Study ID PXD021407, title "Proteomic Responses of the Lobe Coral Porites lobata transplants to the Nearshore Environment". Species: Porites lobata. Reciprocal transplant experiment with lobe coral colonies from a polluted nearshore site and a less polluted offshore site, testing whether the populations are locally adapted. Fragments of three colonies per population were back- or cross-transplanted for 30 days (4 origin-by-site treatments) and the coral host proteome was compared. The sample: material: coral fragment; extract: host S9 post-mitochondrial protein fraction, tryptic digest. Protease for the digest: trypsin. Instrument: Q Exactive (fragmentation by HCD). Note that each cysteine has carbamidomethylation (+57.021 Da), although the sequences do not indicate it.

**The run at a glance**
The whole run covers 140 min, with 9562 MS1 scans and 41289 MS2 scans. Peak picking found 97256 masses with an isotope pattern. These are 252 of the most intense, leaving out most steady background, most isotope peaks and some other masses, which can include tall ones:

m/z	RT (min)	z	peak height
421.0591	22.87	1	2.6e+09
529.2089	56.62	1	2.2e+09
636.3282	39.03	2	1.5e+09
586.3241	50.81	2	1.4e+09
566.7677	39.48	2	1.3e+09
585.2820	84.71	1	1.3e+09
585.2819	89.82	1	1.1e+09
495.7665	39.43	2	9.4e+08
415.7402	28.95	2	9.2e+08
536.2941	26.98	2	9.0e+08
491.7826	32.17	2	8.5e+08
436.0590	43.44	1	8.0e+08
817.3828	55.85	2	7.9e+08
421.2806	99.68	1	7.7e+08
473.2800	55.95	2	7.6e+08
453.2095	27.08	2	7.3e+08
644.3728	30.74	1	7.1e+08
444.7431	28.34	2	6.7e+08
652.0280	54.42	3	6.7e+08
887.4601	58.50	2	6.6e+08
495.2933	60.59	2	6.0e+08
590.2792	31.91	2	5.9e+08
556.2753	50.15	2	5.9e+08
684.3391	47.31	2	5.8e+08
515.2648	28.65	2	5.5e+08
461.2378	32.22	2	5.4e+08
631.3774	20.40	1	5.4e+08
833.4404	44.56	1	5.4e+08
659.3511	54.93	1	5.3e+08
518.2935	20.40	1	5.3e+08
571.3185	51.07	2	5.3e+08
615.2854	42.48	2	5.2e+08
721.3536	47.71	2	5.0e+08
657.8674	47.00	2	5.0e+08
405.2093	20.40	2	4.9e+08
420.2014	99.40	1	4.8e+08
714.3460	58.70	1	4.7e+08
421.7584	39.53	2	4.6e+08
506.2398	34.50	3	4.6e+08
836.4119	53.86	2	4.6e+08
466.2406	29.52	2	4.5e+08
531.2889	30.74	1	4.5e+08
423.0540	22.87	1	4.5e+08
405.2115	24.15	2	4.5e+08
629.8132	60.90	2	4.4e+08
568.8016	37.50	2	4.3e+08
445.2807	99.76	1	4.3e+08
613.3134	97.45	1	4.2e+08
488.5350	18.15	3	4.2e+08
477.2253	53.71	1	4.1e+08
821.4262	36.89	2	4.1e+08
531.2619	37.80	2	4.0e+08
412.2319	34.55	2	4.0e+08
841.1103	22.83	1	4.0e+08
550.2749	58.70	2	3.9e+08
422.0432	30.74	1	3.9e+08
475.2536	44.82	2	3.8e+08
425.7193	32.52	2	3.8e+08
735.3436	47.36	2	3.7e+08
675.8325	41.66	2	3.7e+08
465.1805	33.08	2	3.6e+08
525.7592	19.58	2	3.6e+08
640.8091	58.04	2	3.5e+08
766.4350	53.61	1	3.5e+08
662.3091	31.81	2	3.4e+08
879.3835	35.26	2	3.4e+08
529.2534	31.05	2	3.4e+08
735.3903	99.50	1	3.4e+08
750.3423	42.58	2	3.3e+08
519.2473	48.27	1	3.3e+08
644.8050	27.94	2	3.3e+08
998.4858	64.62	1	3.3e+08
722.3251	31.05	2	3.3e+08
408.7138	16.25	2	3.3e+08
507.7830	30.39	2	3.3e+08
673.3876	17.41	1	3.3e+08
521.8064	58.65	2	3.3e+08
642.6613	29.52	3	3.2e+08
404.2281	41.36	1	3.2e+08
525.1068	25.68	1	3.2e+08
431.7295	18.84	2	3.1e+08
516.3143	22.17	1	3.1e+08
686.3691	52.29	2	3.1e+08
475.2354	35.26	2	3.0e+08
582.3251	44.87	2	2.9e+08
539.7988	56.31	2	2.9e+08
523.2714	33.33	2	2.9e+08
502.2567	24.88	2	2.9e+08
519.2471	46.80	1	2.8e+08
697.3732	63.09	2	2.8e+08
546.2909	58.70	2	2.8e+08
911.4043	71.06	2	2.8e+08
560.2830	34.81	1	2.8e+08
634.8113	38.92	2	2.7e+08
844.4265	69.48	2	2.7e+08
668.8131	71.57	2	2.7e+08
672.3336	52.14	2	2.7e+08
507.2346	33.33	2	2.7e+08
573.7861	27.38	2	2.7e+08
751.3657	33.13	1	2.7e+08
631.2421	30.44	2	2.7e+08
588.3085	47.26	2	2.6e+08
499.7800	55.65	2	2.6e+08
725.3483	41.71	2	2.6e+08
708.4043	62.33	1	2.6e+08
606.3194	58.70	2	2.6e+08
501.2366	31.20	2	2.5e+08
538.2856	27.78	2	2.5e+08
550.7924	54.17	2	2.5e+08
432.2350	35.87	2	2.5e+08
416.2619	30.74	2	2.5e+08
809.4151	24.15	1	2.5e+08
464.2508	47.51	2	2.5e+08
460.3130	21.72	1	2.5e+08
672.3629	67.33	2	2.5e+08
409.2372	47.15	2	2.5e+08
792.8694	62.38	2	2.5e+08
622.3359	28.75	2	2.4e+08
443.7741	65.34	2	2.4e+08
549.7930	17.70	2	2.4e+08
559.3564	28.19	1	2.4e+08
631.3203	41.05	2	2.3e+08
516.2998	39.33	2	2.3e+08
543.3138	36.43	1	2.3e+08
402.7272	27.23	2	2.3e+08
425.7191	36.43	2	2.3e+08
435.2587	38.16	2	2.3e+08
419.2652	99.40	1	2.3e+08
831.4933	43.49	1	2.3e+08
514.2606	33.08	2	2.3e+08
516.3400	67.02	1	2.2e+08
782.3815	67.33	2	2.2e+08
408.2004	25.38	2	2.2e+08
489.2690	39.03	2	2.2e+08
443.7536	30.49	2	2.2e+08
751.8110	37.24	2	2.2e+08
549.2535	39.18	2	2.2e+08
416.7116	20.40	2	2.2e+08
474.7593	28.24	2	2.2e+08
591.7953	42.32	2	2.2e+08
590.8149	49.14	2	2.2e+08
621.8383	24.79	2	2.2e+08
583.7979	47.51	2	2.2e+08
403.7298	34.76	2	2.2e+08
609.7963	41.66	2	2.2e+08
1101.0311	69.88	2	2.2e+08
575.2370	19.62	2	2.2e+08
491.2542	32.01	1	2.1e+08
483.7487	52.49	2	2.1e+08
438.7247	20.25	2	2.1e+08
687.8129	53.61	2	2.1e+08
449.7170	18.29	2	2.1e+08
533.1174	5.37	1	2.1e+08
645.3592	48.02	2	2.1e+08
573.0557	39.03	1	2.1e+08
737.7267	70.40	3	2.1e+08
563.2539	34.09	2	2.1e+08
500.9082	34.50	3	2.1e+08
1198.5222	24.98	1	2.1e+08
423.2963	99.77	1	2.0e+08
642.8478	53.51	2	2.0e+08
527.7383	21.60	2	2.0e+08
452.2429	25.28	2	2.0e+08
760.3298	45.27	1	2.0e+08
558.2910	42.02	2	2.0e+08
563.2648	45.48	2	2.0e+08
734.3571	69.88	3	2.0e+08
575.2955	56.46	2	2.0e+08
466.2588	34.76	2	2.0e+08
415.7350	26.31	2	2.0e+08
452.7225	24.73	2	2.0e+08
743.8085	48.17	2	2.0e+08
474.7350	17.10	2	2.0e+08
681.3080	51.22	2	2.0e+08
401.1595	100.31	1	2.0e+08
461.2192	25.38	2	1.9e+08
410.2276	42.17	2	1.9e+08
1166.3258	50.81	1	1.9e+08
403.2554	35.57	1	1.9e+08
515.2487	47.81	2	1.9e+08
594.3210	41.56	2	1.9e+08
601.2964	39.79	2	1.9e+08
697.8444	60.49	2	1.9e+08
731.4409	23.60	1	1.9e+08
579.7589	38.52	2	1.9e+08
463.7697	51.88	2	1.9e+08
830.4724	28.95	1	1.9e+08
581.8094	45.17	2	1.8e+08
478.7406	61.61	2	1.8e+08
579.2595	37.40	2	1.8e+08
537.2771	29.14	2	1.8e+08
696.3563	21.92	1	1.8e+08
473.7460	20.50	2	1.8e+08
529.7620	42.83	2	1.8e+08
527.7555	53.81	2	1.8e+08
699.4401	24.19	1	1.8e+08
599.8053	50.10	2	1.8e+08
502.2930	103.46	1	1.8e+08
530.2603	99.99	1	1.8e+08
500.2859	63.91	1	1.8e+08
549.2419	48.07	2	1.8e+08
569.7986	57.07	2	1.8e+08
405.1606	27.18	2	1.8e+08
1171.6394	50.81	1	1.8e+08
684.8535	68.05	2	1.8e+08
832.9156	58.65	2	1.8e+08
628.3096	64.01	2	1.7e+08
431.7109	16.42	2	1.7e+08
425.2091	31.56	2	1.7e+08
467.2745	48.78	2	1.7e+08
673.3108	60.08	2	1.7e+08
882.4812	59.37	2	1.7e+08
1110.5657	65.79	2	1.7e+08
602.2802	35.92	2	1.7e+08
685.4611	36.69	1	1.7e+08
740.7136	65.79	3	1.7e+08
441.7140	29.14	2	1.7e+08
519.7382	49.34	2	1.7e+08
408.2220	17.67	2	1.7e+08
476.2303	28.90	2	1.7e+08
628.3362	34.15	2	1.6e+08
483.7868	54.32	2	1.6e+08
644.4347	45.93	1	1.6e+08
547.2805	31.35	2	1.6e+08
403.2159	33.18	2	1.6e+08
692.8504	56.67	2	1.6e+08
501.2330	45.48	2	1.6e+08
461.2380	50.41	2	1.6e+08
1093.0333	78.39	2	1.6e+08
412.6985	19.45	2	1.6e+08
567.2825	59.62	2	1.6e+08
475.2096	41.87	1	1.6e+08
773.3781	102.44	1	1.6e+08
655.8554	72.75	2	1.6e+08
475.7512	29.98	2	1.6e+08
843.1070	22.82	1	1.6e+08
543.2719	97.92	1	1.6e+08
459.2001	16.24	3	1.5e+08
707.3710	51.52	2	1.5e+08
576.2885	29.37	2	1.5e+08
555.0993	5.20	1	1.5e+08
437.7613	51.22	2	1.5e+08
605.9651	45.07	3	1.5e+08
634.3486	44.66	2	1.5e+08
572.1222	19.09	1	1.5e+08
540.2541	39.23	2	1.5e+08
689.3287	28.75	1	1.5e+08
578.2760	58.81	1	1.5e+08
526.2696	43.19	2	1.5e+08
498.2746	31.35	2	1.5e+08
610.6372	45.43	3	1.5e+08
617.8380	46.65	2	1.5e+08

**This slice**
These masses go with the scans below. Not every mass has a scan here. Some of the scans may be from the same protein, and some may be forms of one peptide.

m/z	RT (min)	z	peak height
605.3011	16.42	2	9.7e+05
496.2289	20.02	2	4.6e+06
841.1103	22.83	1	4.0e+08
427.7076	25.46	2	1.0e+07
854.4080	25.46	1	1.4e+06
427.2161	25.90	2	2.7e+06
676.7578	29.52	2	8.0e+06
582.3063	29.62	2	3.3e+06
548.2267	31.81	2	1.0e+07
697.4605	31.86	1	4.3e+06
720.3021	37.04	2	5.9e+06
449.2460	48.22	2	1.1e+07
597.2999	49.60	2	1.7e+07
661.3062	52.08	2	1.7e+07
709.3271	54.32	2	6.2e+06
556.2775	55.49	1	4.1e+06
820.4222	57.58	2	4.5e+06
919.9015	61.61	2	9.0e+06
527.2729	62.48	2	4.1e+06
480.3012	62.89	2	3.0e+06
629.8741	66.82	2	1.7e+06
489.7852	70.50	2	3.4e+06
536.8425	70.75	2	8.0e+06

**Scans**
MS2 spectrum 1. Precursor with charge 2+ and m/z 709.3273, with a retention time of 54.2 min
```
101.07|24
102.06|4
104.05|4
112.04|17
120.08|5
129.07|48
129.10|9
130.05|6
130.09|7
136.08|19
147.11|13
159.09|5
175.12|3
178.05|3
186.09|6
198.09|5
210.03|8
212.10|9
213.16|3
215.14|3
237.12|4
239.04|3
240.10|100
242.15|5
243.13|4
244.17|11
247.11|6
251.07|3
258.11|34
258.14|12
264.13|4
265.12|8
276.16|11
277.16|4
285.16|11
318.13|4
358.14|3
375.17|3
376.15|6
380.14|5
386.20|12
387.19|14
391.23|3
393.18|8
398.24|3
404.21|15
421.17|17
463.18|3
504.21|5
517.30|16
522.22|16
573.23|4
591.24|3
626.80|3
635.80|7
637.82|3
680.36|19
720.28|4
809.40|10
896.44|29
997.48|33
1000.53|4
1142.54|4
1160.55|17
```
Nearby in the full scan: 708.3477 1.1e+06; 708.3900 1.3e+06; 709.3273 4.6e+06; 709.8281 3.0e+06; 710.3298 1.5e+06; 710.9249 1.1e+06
Peptide matches:
1. (ac)-SQYTSEYLQEK (prob. 0.99)
Peaks accounted for:
Q immonium 101.07
a1 102.06
y1-H2O 129.10
b1 130.05
y1-NH3 130.09
Y immonium 136.08
y1 147.11
int. YT-CO 237.12
b2-H2O 240.10
int. LQ 242.15
int. YT-H2O 247.11
b2 258.11
y2-H2O 258.14
int. YT 265.12
y2 276.16
int. YL 277.16
int. TSE 318.13
int. SEY 380.14
y3-H2O 386.20
y3-NH3 387.19
a3 393.18
y3 404.21
b3 421.17
b4-H2O 504.21
y4 517.30
b4 522.22
b5-H2O 591.24
y10-H2O++ 635.80
y5 680.36
b6-H2O 720.28
y6 809.40
y7 896.44
y8 997.48
y9-H2O 1142.54
y9 1160.55

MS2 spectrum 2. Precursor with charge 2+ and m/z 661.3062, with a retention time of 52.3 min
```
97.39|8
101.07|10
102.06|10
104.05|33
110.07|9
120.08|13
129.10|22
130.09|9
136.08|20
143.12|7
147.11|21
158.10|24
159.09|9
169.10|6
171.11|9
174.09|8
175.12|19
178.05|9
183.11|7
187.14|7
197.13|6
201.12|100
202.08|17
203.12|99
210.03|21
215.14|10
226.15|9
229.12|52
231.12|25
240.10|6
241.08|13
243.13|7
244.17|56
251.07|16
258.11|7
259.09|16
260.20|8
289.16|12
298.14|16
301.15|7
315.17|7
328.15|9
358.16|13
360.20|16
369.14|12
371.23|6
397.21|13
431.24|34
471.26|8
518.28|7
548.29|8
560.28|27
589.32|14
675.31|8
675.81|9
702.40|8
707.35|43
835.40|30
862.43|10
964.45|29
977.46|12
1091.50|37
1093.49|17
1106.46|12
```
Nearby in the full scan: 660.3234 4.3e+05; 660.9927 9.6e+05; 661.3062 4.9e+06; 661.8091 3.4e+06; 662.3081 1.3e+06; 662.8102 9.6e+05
Peptide matches:
1. MVNDCLAEELK (prob. 0.90)
Peaks accounted for:
E immonium 102.06
M immonium 104.05
y1-H2O 129.10
y1-NH3 130.09
y1 147.11
a2 203.12
b2 231.12
y2 260.20
y3-H2O 371.23
y4 518.28
y5 589.32
y6 702.40
y7 862.43
y8 977.46
y9 1091.50

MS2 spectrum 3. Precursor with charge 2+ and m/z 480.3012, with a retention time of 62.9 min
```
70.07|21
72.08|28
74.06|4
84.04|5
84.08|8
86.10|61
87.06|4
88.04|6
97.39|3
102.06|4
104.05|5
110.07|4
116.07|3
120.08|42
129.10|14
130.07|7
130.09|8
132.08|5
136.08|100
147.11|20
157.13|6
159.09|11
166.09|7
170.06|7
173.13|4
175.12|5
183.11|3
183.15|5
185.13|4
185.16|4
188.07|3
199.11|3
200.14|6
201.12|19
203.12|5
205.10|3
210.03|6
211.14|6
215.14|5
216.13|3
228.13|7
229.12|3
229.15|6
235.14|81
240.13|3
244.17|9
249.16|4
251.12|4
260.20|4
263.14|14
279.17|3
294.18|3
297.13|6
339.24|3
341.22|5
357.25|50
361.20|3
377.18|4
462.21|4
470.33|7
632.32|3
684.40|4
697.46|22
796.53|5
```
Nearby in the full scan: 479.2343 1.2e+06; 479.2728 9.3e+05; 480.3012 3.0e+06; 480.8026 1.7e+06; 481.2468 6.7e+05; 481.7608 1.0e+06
Peptide matches:
1. YVNLLPLK (prob. 0.99)
Peaks accounted for:
P immonium 70.07
V immonium 72.08
K-NH3 immonium 84.08
L/I immonium 86.10
N immonium 87.06
y1-H2O 129.10
y1-NH3 130.09
Y immonium 136.08
y1 147.11
int. LP-CO 183.15
int. NL-CO 200.14
int. LP 211.14
int. NL 228.13
a2 235.14
y2 260.20
b2 263.14
y3-H2O 339.24
int. NLL 341.22
y3 357.25
b3 377.18
y4 470.33
y6 697.46
y7 796.53

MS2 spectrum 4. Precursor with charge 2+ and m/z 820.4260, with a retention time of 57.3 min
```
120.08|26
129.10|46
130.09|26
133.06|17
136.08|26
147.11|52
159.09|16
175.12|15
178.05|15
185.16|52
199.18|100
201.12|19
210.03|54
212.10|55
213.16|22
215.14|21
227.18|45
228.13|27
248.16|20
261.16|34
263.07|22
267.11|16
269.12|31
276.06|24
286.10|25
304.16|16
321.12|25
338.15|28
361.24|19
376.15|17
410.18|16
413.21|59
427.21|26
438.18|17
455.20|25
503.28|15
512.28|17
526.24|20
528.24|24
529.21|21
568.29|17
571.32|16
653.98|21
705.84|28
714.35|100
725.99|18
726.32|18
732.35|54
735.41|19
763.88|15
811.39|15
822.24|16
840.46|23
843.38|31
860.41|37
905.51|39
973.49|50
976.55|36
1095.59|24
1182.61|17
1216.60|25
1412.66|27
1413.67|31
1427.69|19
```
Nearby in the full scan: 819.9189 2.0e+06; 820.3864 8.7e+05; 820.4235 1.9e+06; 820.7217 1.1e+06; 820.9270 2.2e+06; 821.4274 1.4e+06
Peptide matches:
1. IVPNGWIQGGDIEGGK (prob. 0.99)
Peaks accounted for:
y1-H2O 129.10
y1-NH3 130.09
y1 147.11
W immonium 159.09
a2 185.16
b2 213.16
y3 261.16
int. PNG 269.12
int. PNGW 455.20
y5 503.28
int. PNGWI 568.29
y14-NH3++ 705.84
y14++ 714.35
y8 732.35
y15++ 763.88
y9-NH3 843.38
y9 860.41
y10 973.49
y12 1216.60
y14 1427.69

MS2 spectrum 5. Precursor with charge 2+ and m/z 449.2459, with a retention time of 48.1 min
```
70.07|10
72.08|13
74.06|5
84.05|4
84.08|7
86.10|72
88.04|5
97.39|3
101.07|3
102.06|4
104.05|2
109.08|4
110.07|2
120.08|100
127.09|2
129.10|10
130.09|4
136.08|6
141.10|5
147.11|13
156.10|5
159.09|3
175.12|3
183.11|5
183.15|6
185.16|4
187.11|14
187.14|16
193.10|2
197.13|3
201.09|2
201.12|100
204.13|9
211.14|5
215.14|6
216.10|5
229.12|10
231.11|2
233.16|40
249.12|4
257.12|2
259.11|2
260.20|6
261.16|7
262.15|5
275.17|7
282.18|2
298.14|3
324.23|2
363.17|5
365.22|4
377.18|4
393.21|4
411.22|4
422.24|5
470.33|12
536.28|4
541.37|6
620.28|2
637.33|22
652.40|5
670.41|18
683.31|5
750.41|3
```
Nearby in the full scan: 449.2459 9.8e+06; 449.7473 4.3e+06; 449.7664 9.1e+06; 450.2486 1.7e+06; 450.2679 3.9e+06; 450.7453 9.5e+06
Peptide matches:
1. FLTNFAGK (prob. 0.99)
Peaks accounted for:
T immonium 74.06
K-NH3 immonium 84.08
L/I immonium 86.10
F immonium 120.08
y1-H2O 129.10
y1-NH3 130.09
y1 147.11
y2-NH3 187.11
int. LT-CO 187.14
int. LT-H2O 197.13
y2 204.13
int. LT 215.14
int. TN 216.10
a2 233.16
b2 261.16
y3 275.17
int. TNF 363.17
y4 422.24
y5 536.28
y6 637.33
y7 750.41

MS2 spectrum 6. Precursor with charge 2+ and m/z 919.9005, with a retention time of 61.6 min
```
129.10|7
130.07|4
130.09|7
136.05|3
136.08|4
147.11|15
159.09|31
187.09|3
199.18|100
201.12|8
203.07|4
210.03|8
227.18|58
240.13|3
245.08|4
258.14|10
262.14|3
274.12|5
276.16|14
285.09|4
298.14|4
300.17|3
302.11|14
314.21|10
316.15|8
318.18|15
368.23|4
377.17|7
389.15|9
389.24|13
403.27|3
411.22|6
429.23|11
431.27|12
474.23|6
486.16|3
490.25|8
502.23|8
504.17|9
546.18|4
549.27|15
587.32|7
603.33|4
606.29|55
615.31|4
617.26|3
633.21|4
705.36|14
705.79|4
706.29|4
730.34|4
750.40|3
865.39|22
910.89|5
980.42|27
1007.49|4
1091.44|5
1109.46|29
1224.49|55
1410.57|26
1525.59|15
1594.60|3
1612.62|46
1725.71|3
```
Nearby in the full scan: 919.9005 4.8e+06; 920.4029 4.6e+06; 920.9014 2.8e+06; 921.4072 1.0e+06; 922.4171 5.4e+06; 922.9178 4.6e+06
Peptide matches:
1. ILSDWDEDCVGCLEK (prob. 0.99)
Peaks accounted for:
y1-H2O 129.10
y1-NH3 130.09
y1 147.11
W immonium 159.09
a2 199.18
int. LS 201.12
int. SD 203.07
b2 227.18
int. DE 245.08
y2-H2O 258.14
int. DW-CO 274.12
y2 276.16
int. LSD-H2O 298.14
int. DW 302.11
b3 314.21
int. LSD 316.15
int. SDW 389.15
y3 389.24
b4-H2O 411.22
b4 429.23
int. LSDW 502.23
int. SDWD 504.17
int. DWDE 546.18
y4 549.27
a5 587.32
y5 606.29
b5 615.31
y6 705.36
y11++ 705.79
y11++ isotope 706.29
b6 730.34
y7 865.39
precursor-H2O++ 910.89
y8 980.42
y9-H2O 1091.44
y9 1109.46
y10 1224.49
y11 1410.57
y12 1525.59
y13 1612.62
y14 1725.71

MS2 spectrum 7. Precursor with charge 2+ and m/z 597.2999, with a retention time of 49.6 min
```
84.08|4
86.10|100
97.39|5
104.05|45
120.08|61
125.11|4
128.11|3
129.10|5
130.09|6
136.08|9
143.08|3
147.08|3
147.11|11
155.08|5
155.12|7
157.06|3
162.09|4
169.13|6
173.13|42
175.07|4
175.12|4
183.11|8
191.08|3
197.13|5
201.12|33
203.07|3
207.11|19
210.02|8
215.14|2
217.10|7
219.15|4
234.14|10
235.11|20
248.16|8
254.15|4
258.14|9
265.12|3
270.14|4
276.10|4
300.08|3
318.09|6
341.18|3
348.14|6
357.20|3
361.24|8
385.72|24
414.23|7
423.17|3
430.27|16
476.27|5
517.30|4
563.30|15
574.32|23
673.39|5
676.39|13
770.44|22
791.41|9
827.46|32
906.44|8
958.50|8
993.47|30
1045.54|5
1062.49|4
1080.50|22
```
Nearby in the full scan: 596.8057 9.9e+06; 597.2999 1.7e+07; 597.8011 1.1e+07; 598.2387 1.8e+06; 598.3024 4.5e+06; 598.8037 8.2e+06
Peptide matches:
1. LSSDDLSDLTK (prob. 0.99)
Peaks accounted for:
K-NH3 immonium 84.08
L/I immonium 86.10
y1-H2O 129.10
y1-NH3 130.09
int. SS-CO 147.08
y1 147.11
int. SS-H2O 157.06
a2 173.13
int. SS 175.07
b2-H2O 183.11
int. LT-H2O 197.13
b2 201.12
int. SD 203.07
int. LT 215.14
y2 248.16
b3-H2O 270.14
int. SDD-H2O 300.08
int. SDD 318.09
y3 361.24
y4 476.27
y5 563.30
y6 676.39
y7 791.41
y8 906.44
y9 993.47
y10-H2O 1062.49
y10 1080.50

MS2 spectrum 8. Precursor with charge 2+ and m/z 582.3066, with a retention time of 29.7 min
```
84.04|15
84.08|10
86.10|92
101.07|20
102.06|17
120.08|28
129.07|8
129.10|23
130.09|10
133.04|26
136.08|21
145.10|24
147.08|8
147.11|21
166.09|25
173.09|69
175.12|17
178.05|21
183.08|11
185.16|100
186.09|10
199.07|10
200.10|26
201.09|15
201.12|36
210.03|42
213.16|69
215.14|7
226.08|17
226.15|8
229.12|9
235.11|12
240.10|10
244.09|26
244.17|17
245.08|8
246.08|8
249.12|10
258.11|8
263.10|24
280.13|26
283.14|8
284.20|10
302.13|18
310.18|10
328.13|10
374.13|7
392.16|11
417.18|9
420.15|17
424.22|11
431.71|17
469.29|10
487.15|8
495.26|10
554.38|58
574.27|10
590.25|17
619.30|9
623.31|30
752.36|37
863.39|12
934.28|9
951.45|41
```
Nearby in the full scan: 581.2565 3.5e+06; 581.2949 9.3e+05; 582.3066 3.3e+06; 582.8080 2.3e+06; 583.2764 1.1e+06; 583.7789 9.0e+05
Peptide matches:
1. VLAQEGAANYK (prob. 0.99)
Peaks accounted for:
E-H2O immonium 84.04
K-NH3 immonium 84.08
L/I immonium 86.10
Q immonium 101.07
E immonium 102.06
y1-H2O 129.10
y1-NH3 130.09
Y immonium 136.08
y1 147.11
a2 185.16
int. GAA 200.10
b2 213.16
int. EGA-H2O 240.10
int. EGA 258.11
b3 284.20
y2 310.18
y3 424.22
y8-H2O++ 431.71
y4 495.26
y6 623.31
y7 752.36
y8-NH3 863.39
y9 951.45

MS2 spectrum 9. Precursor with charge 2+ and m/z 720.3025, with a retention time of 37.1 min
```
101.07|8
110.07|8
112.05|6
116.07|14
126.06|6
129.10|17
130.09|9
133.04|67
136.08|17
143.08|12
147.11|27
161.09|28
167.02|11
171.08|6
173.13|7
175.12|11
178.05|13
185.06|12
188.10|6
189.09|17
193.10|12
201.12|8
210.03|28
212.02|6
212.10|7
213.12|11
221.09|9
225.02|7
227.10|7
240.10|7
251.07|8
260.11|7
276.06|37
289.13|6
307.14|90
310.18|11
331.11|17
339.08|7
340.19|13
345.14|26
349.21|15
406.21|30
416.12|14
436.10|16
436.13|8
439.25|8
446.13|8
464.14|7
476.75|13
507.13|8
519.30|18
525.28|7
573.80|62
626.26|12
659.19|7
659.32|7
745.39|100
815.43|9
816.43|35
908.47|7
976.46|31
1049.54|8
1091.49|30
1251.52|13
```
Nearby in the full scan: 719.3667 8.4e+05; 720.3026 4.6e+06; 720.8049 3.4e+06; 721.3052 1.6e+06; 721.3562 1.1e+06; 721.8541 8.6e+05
Peptide matches:
1. STCDCAPELVCK (prob. 0.99)
Peaks accounted for:
y1-H2O 129.10
y1-NH3 130.09
C(cam) immonium 133.04
y1 147.11
a2 161.09
b2-H2O 171.08
b2 189.09
int. PE 227.10
int. VC 260.11
int. CD 276.06
y2-H2O 289.13
y2 307.14
b3-H2O 331.11
int. PEL 340.19
y3 406.21
int. CDC 436.10
int. PELV 439.25
b4-H2O 446.13
b4 464.14
int. CDCA 507.13
y4 519.30
y10++ 626.26
y6 745.39
y7 816.43
y8 976.46
y9 1091.49
y10 1251.52

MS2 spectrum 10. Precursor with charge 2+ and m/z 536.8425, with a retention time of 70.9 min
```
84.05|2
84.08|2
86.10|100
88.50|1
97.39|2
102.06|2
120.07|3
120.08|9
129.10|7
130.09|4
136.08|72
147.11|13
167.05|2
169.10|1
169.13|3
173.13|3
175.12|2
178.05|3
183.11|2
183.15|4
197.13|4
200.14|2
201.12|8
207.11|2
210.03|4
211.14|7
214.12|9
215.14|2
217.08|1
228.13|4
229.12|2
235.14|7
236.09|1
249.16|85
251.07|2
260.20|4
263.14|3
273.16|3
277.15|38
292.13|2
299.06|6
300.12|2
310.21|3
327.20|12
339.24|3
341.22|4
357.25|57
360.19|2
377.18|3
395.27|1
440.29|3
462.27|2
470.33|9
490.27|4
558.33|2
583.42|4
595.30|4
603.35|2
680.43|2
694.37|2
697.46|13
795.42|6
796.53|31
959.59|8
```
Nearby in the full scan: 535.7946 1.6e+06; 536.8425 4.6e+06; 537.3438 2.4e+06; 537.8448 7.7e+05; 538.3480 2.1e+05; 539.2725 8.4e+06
Against scan 3, this peptide measures about 113.08 Da heavier. Recurring here: that scan's y1, y2, y3, y4, y6 and y7. Moved by the same mass: scan 3's b3 to 490.27 (b4 here).
Peptide matches:
1. IYVNLLPLK (prob. 0.99)
Peaks accounted for:
K-NH3 immonium 84.08
L/I immonium 86.10
y1-H2O 129.10
y1-NH3 130.09
Y immonium 136.08
y1 147.11
int. LP-CO 183.15
int. NL-CO 200.14
int. LP 211.14
int. VN 214.12
int. NL 228.13
int. YV-CO 235.14
a2 249.16
y2 260.20
int. YV 263.14
b2 277.15
int. VNL 327.20
y3-H2O 339.24
int. NLL 341.22
y3 357.25
int. YVN 377.18
int. VNLL 440.29
a4 462.27
y4 470.33
b4 490.27
y5 583.42
b5 603.35
y6-NH3 680.43
y6 697.46
y7 796.53
y8 959.59

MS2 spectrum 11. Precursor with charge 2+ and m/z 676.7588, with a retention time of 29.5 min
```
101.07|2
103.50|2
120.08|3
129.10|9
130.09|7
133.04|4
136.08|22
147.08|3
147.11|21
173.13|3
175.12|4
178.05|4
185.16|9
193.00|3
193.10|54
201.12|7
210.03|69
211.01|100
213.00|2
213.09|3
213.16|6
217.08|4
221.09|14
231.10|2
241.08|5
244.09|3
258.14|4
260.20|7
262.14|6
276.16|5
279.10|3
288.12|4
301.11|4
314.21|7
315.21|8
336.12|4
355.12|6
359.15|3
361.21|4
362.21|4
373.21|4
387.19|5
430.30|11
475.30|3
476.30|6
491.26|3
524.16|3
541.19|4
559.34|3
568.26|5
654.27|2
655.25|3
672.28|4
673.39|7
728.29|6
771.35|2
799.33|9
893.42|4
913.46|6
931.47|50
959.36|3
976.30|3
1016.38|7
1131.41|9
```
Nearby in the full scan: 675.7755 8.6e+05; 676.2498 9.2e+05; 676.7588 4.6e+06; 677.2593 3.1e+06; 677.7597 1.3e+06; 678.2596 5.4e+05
Peptide matches:
1. GYDGCACYEEK via the M+1 peak (prob. 0.90)
Peaks accounted for:
y1-H2O 129.10
y1-NH3 130.09
C(cam) immonium 133.04
Y immonium 136.08
y1 147.11
a2 193.10
b2 221.09
y2-H2O 258.14
y2 276.16
b3 336.12
y3-H2O 387.19
y4 568.26
y5 728.29
y6 799.33
y7 959.36
y8 1016.38
y9 1131.41

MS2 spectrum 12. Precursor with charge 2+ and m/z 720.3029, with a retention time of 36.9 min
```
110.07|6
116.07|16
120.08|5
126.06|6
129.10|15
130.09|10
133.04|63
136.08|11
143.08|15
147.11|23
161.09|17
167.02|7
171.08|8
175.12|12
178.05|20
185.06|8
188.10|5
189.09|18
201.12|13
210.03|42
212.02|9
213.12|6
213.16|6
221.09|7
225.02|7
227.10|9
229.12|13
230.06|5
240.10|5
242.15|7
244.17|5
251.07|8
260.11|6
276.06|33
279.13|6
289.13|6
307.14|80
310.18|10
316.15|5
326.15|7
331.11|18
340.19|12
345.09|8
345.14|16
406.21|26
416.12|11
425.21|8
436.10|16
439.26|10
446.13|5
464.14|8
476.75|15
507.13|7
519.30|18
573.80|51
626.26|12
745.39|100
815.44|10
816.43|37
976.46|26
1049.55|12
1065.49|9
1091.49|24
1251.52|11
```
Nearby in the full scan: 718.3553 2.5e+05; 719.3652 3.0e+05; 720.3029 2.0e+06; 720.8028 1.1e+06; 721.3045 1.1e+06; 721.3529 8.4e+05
Same precursor as scan 9 and at about the same time. Recurring here: scan 9's y3, y4, y6, y7, y8, y9, y10 and y10++.
Peptide matches:
1. STCDCAPELVCK (prob. 0.99)
Peaks accounted for:
y1-H2O 129.10
y1-NH3 130.09
C(cam) immonium 133.04
y1 147.11
a2 161.09
b2-H2O 171.08
b2 189.09
int. LV 213.16
int. PE 227.10
int. VC 260.11
int. CD 276.06
y2-H2O 289.13
y2 307.14
b3-H2O 331.11
int. PEL 340.19
y3 406.21
int. CDC 436.10
int. PELV 439.26
b4-H2O 446.13
b4 464.14
int. CDCA 507.13
y4 519.30
y10++ 626.26
y6 745.39
y7 816.43
y8 976.46
y9 1091.49
y10 1251.52

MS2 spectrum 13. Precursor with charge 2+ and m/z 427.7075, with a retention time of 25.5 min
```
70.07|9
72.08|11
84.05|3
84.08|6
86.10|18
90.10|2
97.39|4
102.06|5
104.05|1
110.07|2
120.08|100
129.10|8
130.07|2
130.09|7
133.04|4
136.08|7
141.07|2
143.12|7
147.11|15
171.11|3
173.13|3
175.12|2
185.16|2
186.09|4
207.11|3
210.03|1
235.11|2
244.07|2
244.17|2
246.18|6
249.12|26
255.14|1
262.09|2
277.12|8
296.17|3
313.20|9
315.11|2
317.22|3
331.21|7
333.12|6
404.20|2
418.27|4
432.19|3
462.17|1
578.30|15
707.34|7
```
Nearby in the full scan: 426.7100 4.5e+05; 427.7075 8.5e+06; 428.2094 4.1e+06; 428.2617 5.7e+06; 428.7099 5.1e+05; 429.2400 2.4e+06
Peptide matches:
1. FECTAVK (prob. 0.99)
Peaks accounted for:
V immonium 72.08
E-H2O immonium 84.05
K-NH3 immonium 84.08
E immonium 102.06
F immonium 120.08
y1-H2O 129.10
y1-NH3 130.09
C(cam) immonium 133.04
int. AV-CO 143.12
y1 147.11
int. AV 171.11
int. CT-H2O 244.07
y2 246.18
a2 249.12
int. CT 262.09
b2 277.12
int. CTA-H2O 315.11
y3 317.22
int. CTA 333.12
y4 418.27
int. CTAV 432.19
int. ECTA 462.17
y5 578.30
y6 707.34

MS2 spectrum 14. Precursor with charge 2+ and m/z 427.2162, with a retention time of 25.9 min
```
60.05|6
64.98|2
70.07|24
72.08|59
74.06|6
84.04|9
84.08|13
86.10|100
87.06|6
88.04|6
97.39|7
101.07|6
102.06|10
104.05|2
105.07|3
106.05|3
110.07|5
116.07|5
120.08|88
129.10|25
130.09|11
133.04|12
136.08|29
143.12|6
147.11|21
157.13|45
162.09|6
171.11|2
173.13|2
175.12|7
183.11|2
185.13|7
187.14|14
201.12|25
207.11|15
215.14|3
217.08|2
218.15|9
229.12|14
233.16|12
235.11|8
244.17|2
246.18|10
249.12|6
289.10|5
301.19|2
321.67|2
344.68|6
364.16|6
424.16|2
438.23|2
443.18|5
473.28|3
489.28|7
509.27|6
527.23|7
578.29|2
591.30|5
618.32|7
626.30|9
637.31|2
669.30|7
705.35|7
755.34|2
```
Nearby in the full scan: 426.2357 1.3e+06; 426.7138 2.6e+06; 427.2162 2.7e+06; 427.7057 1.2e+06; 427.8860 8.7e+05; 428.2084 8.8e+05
Peptide matches:
1. ALCAGYAK (prob. 0.80)
Peaks accounted for:
K-NH3 immonium 84.08
L/I immonium 86.10
y1-H2O 129.10
y1-NH3 130.09
C(cam) immonium 133.04
Y immonium 136.08
y1 147.11
a2 157.13
b2 185.13
y2-NH3 201.12
y2 218.15
int. CAG 289.10
y4 438.23
y5 509.27
y6 669.30
Probable second peptide in the scan: VEVYGCK/2 at m/z 427.71, with b2 229.12, y3 364.16, y4 527.23, y5 626.30, y6 755.34

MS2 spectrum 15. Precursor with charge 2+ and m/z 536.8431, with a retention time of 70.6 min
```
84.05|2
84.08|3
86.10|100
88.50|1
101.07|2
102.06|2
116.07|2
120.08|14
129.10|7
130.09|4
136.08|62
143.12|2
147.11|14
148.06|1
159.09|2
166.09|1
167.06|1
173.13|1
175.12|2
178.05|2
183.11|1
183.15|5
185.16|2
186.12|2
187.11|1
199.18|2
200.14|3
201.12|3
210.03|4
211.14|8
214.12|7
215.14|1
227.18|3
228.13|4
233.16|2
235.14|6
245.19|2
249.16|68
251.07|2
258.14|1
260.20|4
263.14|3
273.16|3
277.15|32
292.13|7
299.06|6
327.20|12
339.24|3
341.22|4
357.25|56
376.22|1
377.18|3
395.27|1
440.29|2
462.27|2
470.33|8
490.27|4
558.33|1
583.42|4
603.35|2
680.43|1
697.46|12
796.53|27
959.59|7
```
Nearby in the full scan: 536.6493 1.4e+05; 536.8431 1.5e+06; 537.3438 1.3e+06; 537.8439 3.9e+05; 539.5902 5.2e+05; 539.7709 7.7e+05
The same precursor as scan 10 and at about the same time. Shared peaks include scan 10's y1, y2, y3, y4, y5, y6, y7 and y8.
Peptide matches:
1. IYVNLLPLK (prob. 0.99)
Peaks accounted for:
K-NH3 immonium 84.08
L/I immonium 86.10
y1-H2O 129.10
y1-NH3 130.09
Y immonium 136.08
y1 147.11
int. LP-CO 183.15
int. VN-CO 186.12
int. LL-CO 199.18
int. NL-CO 200.14
int. LP 211.14
int. VN 214.12
int. LL 227.18
int. NL 228.13
int. YV-CO 235.14
a2 249.16
y2 260.20
int. YV 263.14
b2 277.15
int. VNL 327.20
y3-H2O 339.24
int. NLL 341.22
y3 357.25
b3 376.22
int. YVN 377.18
int. VNLL 440.29
a4 462.27
y4 470.33
b4 490.27
y5 583.42
b5 603.35
y6-NH3 680.43
y6 697.46
y7 796.53
y8 959.59

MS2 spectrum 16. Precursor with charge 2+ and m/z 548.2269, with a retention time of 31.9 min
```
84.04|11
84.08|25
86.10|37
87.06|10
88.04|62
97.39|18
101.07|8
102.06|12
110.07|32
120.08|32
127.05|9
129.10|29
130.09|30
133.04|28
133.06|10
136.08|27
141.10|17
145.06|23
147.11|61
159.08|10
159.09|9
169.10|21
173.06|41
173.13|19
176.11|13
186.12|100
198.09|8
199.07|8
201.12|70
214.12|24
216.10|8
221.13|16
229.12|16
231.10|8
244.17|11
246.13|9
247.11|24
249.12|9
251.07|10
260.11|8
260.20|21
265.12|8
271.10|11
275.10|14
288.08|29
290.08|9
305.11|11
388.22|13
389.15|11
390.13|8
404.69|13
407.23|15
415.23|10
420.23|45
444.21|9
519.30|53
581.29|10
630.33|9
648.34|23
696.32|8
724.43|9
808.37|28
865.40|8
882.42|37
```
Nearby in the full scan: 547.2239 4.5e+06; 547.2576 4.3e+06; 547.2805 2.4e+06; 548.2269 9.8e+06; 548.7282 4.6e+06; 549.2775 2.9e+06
Peptide matches:
1. DGDCEVCIK (prob. 0.99)
Peaks accounted for:
E-H2O immonium 84.04
K-NH3 immonium 84.08
L/I immonium 86.10
a1 88.04
E immonium 102.06
y1-H2O 129.10
y1-NH3 130.09
C(cam) immonium 133.04
a2 145.06
y1 147.11
b2 173.06
y2 260.20
b3 288.08
int. CEV 389.15
y6++ 404.69
y3 420.23
y4 519.30
y5-H2O 630.33
y5 648.34
y6 808.37

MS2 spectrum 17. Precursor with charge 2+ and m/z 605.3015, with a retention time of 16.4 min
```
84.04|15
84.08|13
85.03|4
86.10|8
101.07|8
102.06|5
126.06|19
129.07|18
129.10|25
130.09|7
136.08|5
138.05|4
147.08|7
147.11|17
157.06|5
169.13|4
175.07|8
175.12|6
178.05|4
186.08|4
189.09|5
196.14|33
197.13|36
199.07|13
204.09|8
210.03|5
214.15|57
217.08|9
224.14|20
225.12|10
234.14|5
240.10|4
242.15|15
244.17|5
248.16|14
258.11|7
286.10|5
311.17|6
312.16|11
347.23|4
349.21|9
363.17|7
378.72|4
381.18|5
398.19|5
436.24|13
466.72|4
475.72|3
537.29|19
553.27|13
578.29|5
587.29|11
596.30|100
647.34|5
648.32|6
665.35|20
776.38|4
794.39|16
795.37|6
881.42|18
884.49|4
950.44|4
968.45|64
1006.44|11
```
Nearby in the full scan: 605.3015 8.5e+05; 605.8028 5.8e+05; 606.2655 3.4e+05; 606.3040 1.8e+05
Peptide matches:
1. QISSEQTSTTK (prob. 0.99)
Peaks accounted for:
E-H2O immonium 84.04
K-NH3 immonium 84.08
L/I immonium 86.10
a1 101.07
E immonium 102.06
y1-H2O 129.10
y1-NH3 130.09
int. SS-CO 147.08
y1 147.11
int. SS-H2O 157.06
int. SS 175.07
int. TS 189.09
int. SE-H2O 199.07
a2 214.15
int. SE 217.08
b2-H2O 224.14
b2-NH3 225.12
int. EQ-H2O 240.10
b2 242.15
y2 248.16
int. EQ 258.11
b3-H2O 311.17
b3-NH3 312.16
y3 349.21
y4 436.24
y9-H2O++ 475.72
y5 537.29
precursor-H2O++ 596.30
y6-H2O 647.34
y6-NH3 648.32
y6 665.35
y7-H2O 776.38
y7 794.39
y8 881.42
y9-H2O 950.44
y9 968.45

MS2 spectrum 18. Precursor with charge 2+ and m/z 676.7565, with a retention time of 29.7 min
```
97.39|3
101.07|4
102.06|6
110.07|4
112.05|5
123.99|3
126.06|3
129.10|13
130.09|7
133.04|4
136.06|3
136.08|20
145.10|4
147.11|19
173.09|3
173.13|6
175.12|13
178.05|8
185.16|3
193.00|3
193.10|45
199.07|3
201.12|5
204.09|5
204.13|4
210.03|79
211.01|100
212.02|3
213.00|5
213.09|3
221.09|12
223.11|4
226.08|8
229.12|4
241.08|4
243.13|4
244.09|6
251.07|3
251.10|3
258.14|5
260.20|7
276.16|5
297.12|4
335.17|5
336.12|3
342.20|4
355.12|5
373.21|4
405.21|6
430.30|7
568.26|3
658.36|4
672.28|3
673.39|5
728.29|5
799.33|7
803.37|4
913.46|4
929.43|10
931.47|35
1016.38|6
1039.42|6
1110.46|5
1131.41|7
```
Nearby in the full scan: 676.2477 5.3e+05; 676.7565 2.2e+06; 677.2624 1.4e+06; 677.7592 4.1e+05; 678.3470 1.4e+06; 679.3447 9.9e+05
Peptide matches:
1. GYDGCACYEEK via the M+1 peak (prob. 0.90)
Peaks accounted for:
E immonium 102.06
y1-H2O 129.10
y1-NH3 130.09
C(cam) immonium 133.04
Y immonium 136.08
y1 147.11
a2 193.10
b2 221.09
y2-H2O 258.14
y2 276.16
b3 336.12
y4 568.26
y5 728.29
y6 799.33
y8 1016.38
y9 1131.41

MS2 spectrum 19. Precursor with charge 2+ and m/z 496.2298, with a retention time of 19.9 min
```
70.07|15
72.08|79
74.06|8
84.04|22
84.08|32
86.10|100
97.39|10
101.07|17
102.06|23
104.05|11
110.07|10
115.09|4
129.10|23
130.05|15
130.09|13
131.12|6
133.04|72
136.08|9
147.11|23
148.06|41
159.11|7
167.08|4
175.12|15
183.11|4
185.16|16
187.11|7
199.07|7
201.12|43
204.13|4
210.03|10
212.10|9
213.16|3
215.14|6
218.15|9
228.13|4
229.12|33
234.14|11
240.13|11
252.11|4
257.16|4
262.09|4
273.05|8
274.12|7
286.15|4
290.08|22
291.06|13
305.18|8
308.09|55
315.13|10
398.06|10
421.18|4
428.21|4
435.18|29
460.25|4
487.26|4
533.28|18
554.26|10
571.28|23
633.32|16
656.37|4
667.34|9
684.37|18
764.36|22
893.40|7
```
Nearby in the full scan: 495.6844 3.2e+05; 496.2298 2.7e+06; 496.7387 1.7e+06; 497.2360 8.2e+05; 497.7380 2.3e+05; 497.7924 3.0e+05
Peptide matches:
1. KQDAQICE (prob. 0.95)
Peaks accounted for:
E-H2O immonium 84.04
K-NH3 immonium 84.08
L/I immonium 86.10
Q immonium 101.07
E immonium 102.06
y1-H2O 130.05
C(cam) immonium 133.04
y1 148.06
b2-NH3 240.13
b2 257.16
b5++ 286.15
y2-H2O 290.08
y2 308.09
int. QDA 315.13
y3 421.18
int. DAQI 428.21
b5-NH3 554.26
b5 571.28
a6 656.37
b6-NH3 667.34
b6 684.37

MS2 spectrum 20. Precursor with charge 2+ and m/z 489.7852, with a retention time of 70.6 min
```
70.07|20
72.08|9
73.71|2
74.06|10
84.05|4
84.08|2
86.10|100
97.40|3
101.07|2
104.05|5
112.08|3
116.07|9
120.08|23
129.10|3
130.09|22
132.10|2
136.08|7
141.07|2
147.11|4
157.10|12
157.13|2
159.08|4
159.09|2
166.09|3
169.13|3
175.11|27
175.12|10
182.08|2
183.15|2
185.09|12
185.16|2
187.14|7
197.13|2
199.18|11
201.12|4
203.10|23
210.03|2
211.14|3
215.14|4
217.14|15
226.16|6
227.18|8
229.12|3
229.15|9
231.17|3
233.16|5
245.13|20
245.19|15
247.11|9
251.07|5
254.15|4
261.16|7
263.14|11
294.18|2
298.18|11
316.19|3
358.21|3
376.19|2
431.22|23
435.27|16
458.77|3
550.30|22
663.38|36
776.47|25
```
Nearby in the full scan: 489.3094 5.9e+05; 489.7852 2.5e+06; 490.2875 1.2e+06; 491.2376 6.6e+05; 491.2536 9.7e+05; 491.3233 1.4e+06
Peptide matches:
1. TTIIDFIR (prob. 0.99)
Peaks accounted for:
a1 74.06
L/I immonium 86.10
F immonium 120.08
a2 175.11
y1 175.12
b2-H2O 185.09
int. TI-CO 187.14
int. TI-H2O 197.13
int. II-CO 199.18
int. ID-CO 201.12
b2 203.10
int. TI 215.14
int. II 227.18
int. ID 229.12
int. FI-CO 233.16
int. FI 261.16
b3-H2O 298.18
b3 316.19
int. IDF 376.19
y3 435.27
y4 550.30
y5 663.38
y6 776.47

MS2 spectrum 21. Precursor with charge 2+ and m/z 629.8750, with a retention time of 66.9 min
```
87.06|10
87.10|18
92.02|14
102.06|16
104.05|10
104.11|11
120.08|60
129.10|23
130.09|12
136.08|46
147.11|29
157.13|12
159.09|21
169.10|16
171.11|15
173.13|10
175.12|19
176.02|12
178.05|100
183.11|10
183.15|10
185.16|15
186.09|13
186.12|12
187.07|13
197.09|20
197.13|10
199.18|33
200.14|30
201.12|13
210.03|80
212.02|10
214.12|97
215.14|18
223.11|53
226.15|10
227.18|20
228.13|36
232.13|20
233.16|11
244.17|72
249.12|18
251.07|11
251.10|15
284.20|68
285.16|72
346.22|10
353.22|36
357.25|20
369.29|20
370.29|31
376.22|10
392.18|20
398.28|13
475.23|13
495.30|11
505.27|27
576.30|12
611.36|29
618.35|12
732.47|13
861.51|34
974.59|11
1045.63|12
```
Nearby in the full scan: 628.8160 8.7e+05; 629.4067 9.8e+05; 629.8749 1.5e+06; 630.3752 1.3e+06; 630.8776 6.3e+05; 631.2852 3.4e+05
Peptide matches:
1. VNAIEYVIIPK (prob. 0.99)
Peaks accounted for:
N immonium 87.06
E immonium 102.06
y1-H2O 129.10
y1-NH3 130.09
Y immonium 136.08
y1 147.11
a2 186.12
b2-NH3 197.09
b2 214.12
y2-H2O 226.15
y2 244.17
b3 285.16
y3 357.25
int. YVI 376.22
int. EYV 392.18
int. IEYV 505.27
y6 732.47
y7 861.51
y8 974.59
y9 1045.63

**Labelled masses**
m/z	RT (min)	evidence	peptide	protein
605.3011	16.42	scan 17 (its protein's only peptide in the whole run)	QISSEQTSTTK	Intersectin-1 (A0ABN8RWF5) (rests on one peptide)
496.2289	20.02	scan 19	KQDAQICE	Mesencephalic astrocyte-derived neurotrophic factor homolog (A0ABN8PHH4)
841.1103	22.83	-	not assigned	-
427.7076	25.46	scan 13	FECTAVK	Uncharacterized protein (A0ABN8RA33)
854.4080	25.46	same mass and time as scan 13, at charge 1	FECTAVK	Uncharacterized protein (A0ABN8RA33)
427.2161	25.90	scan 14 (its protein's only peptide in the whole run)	ALCAGYAK (uncertain)	Peptidase S1 domain-containing protein (A0ABN8NKL3), if the peptide is right (rests on one peptide)
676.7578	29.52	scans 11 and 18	GYDGCACYEEK via the M+1 peak	Uncharacterized protein (A0ABN8RA33)
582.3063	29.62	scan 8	VLAQEGAANYK	Elongation factor Tu (A0ABN8NX34)
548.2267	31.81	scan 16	DGDCEVCIK	Mesencephalic astrocyte-derived neurotrophic factor homolog (A0ABN8PHH4)
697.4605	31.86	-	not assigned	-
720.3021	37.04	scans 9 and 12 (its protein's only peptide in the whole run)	STCDCAPELVCK	Uncharacterized protein (A0ABN8RFK8) (rests on one peptide)
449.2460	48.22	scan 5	FLTNFAGK	Mesencephalic astrocyte-derived neurotrophic factor homolog (A0ABN8PHH4)
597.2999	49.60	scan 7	LSSDDLSDLTK	Mesencephalic astrocyte-derived neurotrophic factor homolog (A0ABN8PHH4)
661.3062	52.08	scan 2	MVNDCLAEELK	BolA-like protein 2 (A0ABN8NCL9)
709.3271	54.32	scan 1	(ac)-SQYTSEYLQEK	BolA-like protein 2 (A0ABN8NCL9)
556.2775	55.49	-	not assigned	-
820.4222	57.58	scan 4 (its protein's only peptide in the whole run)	IVPNGWIQGGDIEGGK	PPIase cyclophilin-type domain-containing protein (A0ABN8NXS7) (rests on one peptide)
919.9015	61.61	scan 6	ILSDWDEDCVGCLEK	Mesencephalic astrocyte-derived neurotrophic factor homolog (A0ABN8PHH4)
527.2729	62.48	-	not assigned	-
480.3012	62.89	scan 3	YVNLLPLK	Uncharacterized protein (A0ABN8RA33)
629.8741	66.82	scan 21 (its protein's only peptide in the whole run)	VNAIEYVIIPK	V-type proton ATPase subunit D (A0ABN8PT10) (rests on one peptide)
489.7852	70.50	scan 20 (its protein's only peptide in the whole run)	TTIIDFIR	Uncharacterized protein (A0ABN8NFL1) (rests on one peptide)
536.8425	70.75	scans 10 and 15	IYVNLLPLK	Uncharacterized protein (A0ABN8RA33)

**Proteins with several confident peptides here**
- Scans 1 and 2: 2 peptides of BolA-like protein 2 (PLOB_00011170, A0ABN8NCL9). These scans cover residues 2-12 and 55-65 of its 86 residues.
- Scans 3, 10, 11, 13, 15 and 18: 4 peptides of Uncharacterized protein (PLOB_00015149, A0ABN8RA33). These scans cover residues 24-41 and 46-54 of its 263 residues.
- Scans 5, 6, 7, 16 and 19: 5 peptides of Mesencephalic astrocyte-derived neurotrophic factor homolog (PLOB_00041963, A0ABN8PHH4). These scans cover residues 26-53, 109-116 and 141-155 of its 172 residues.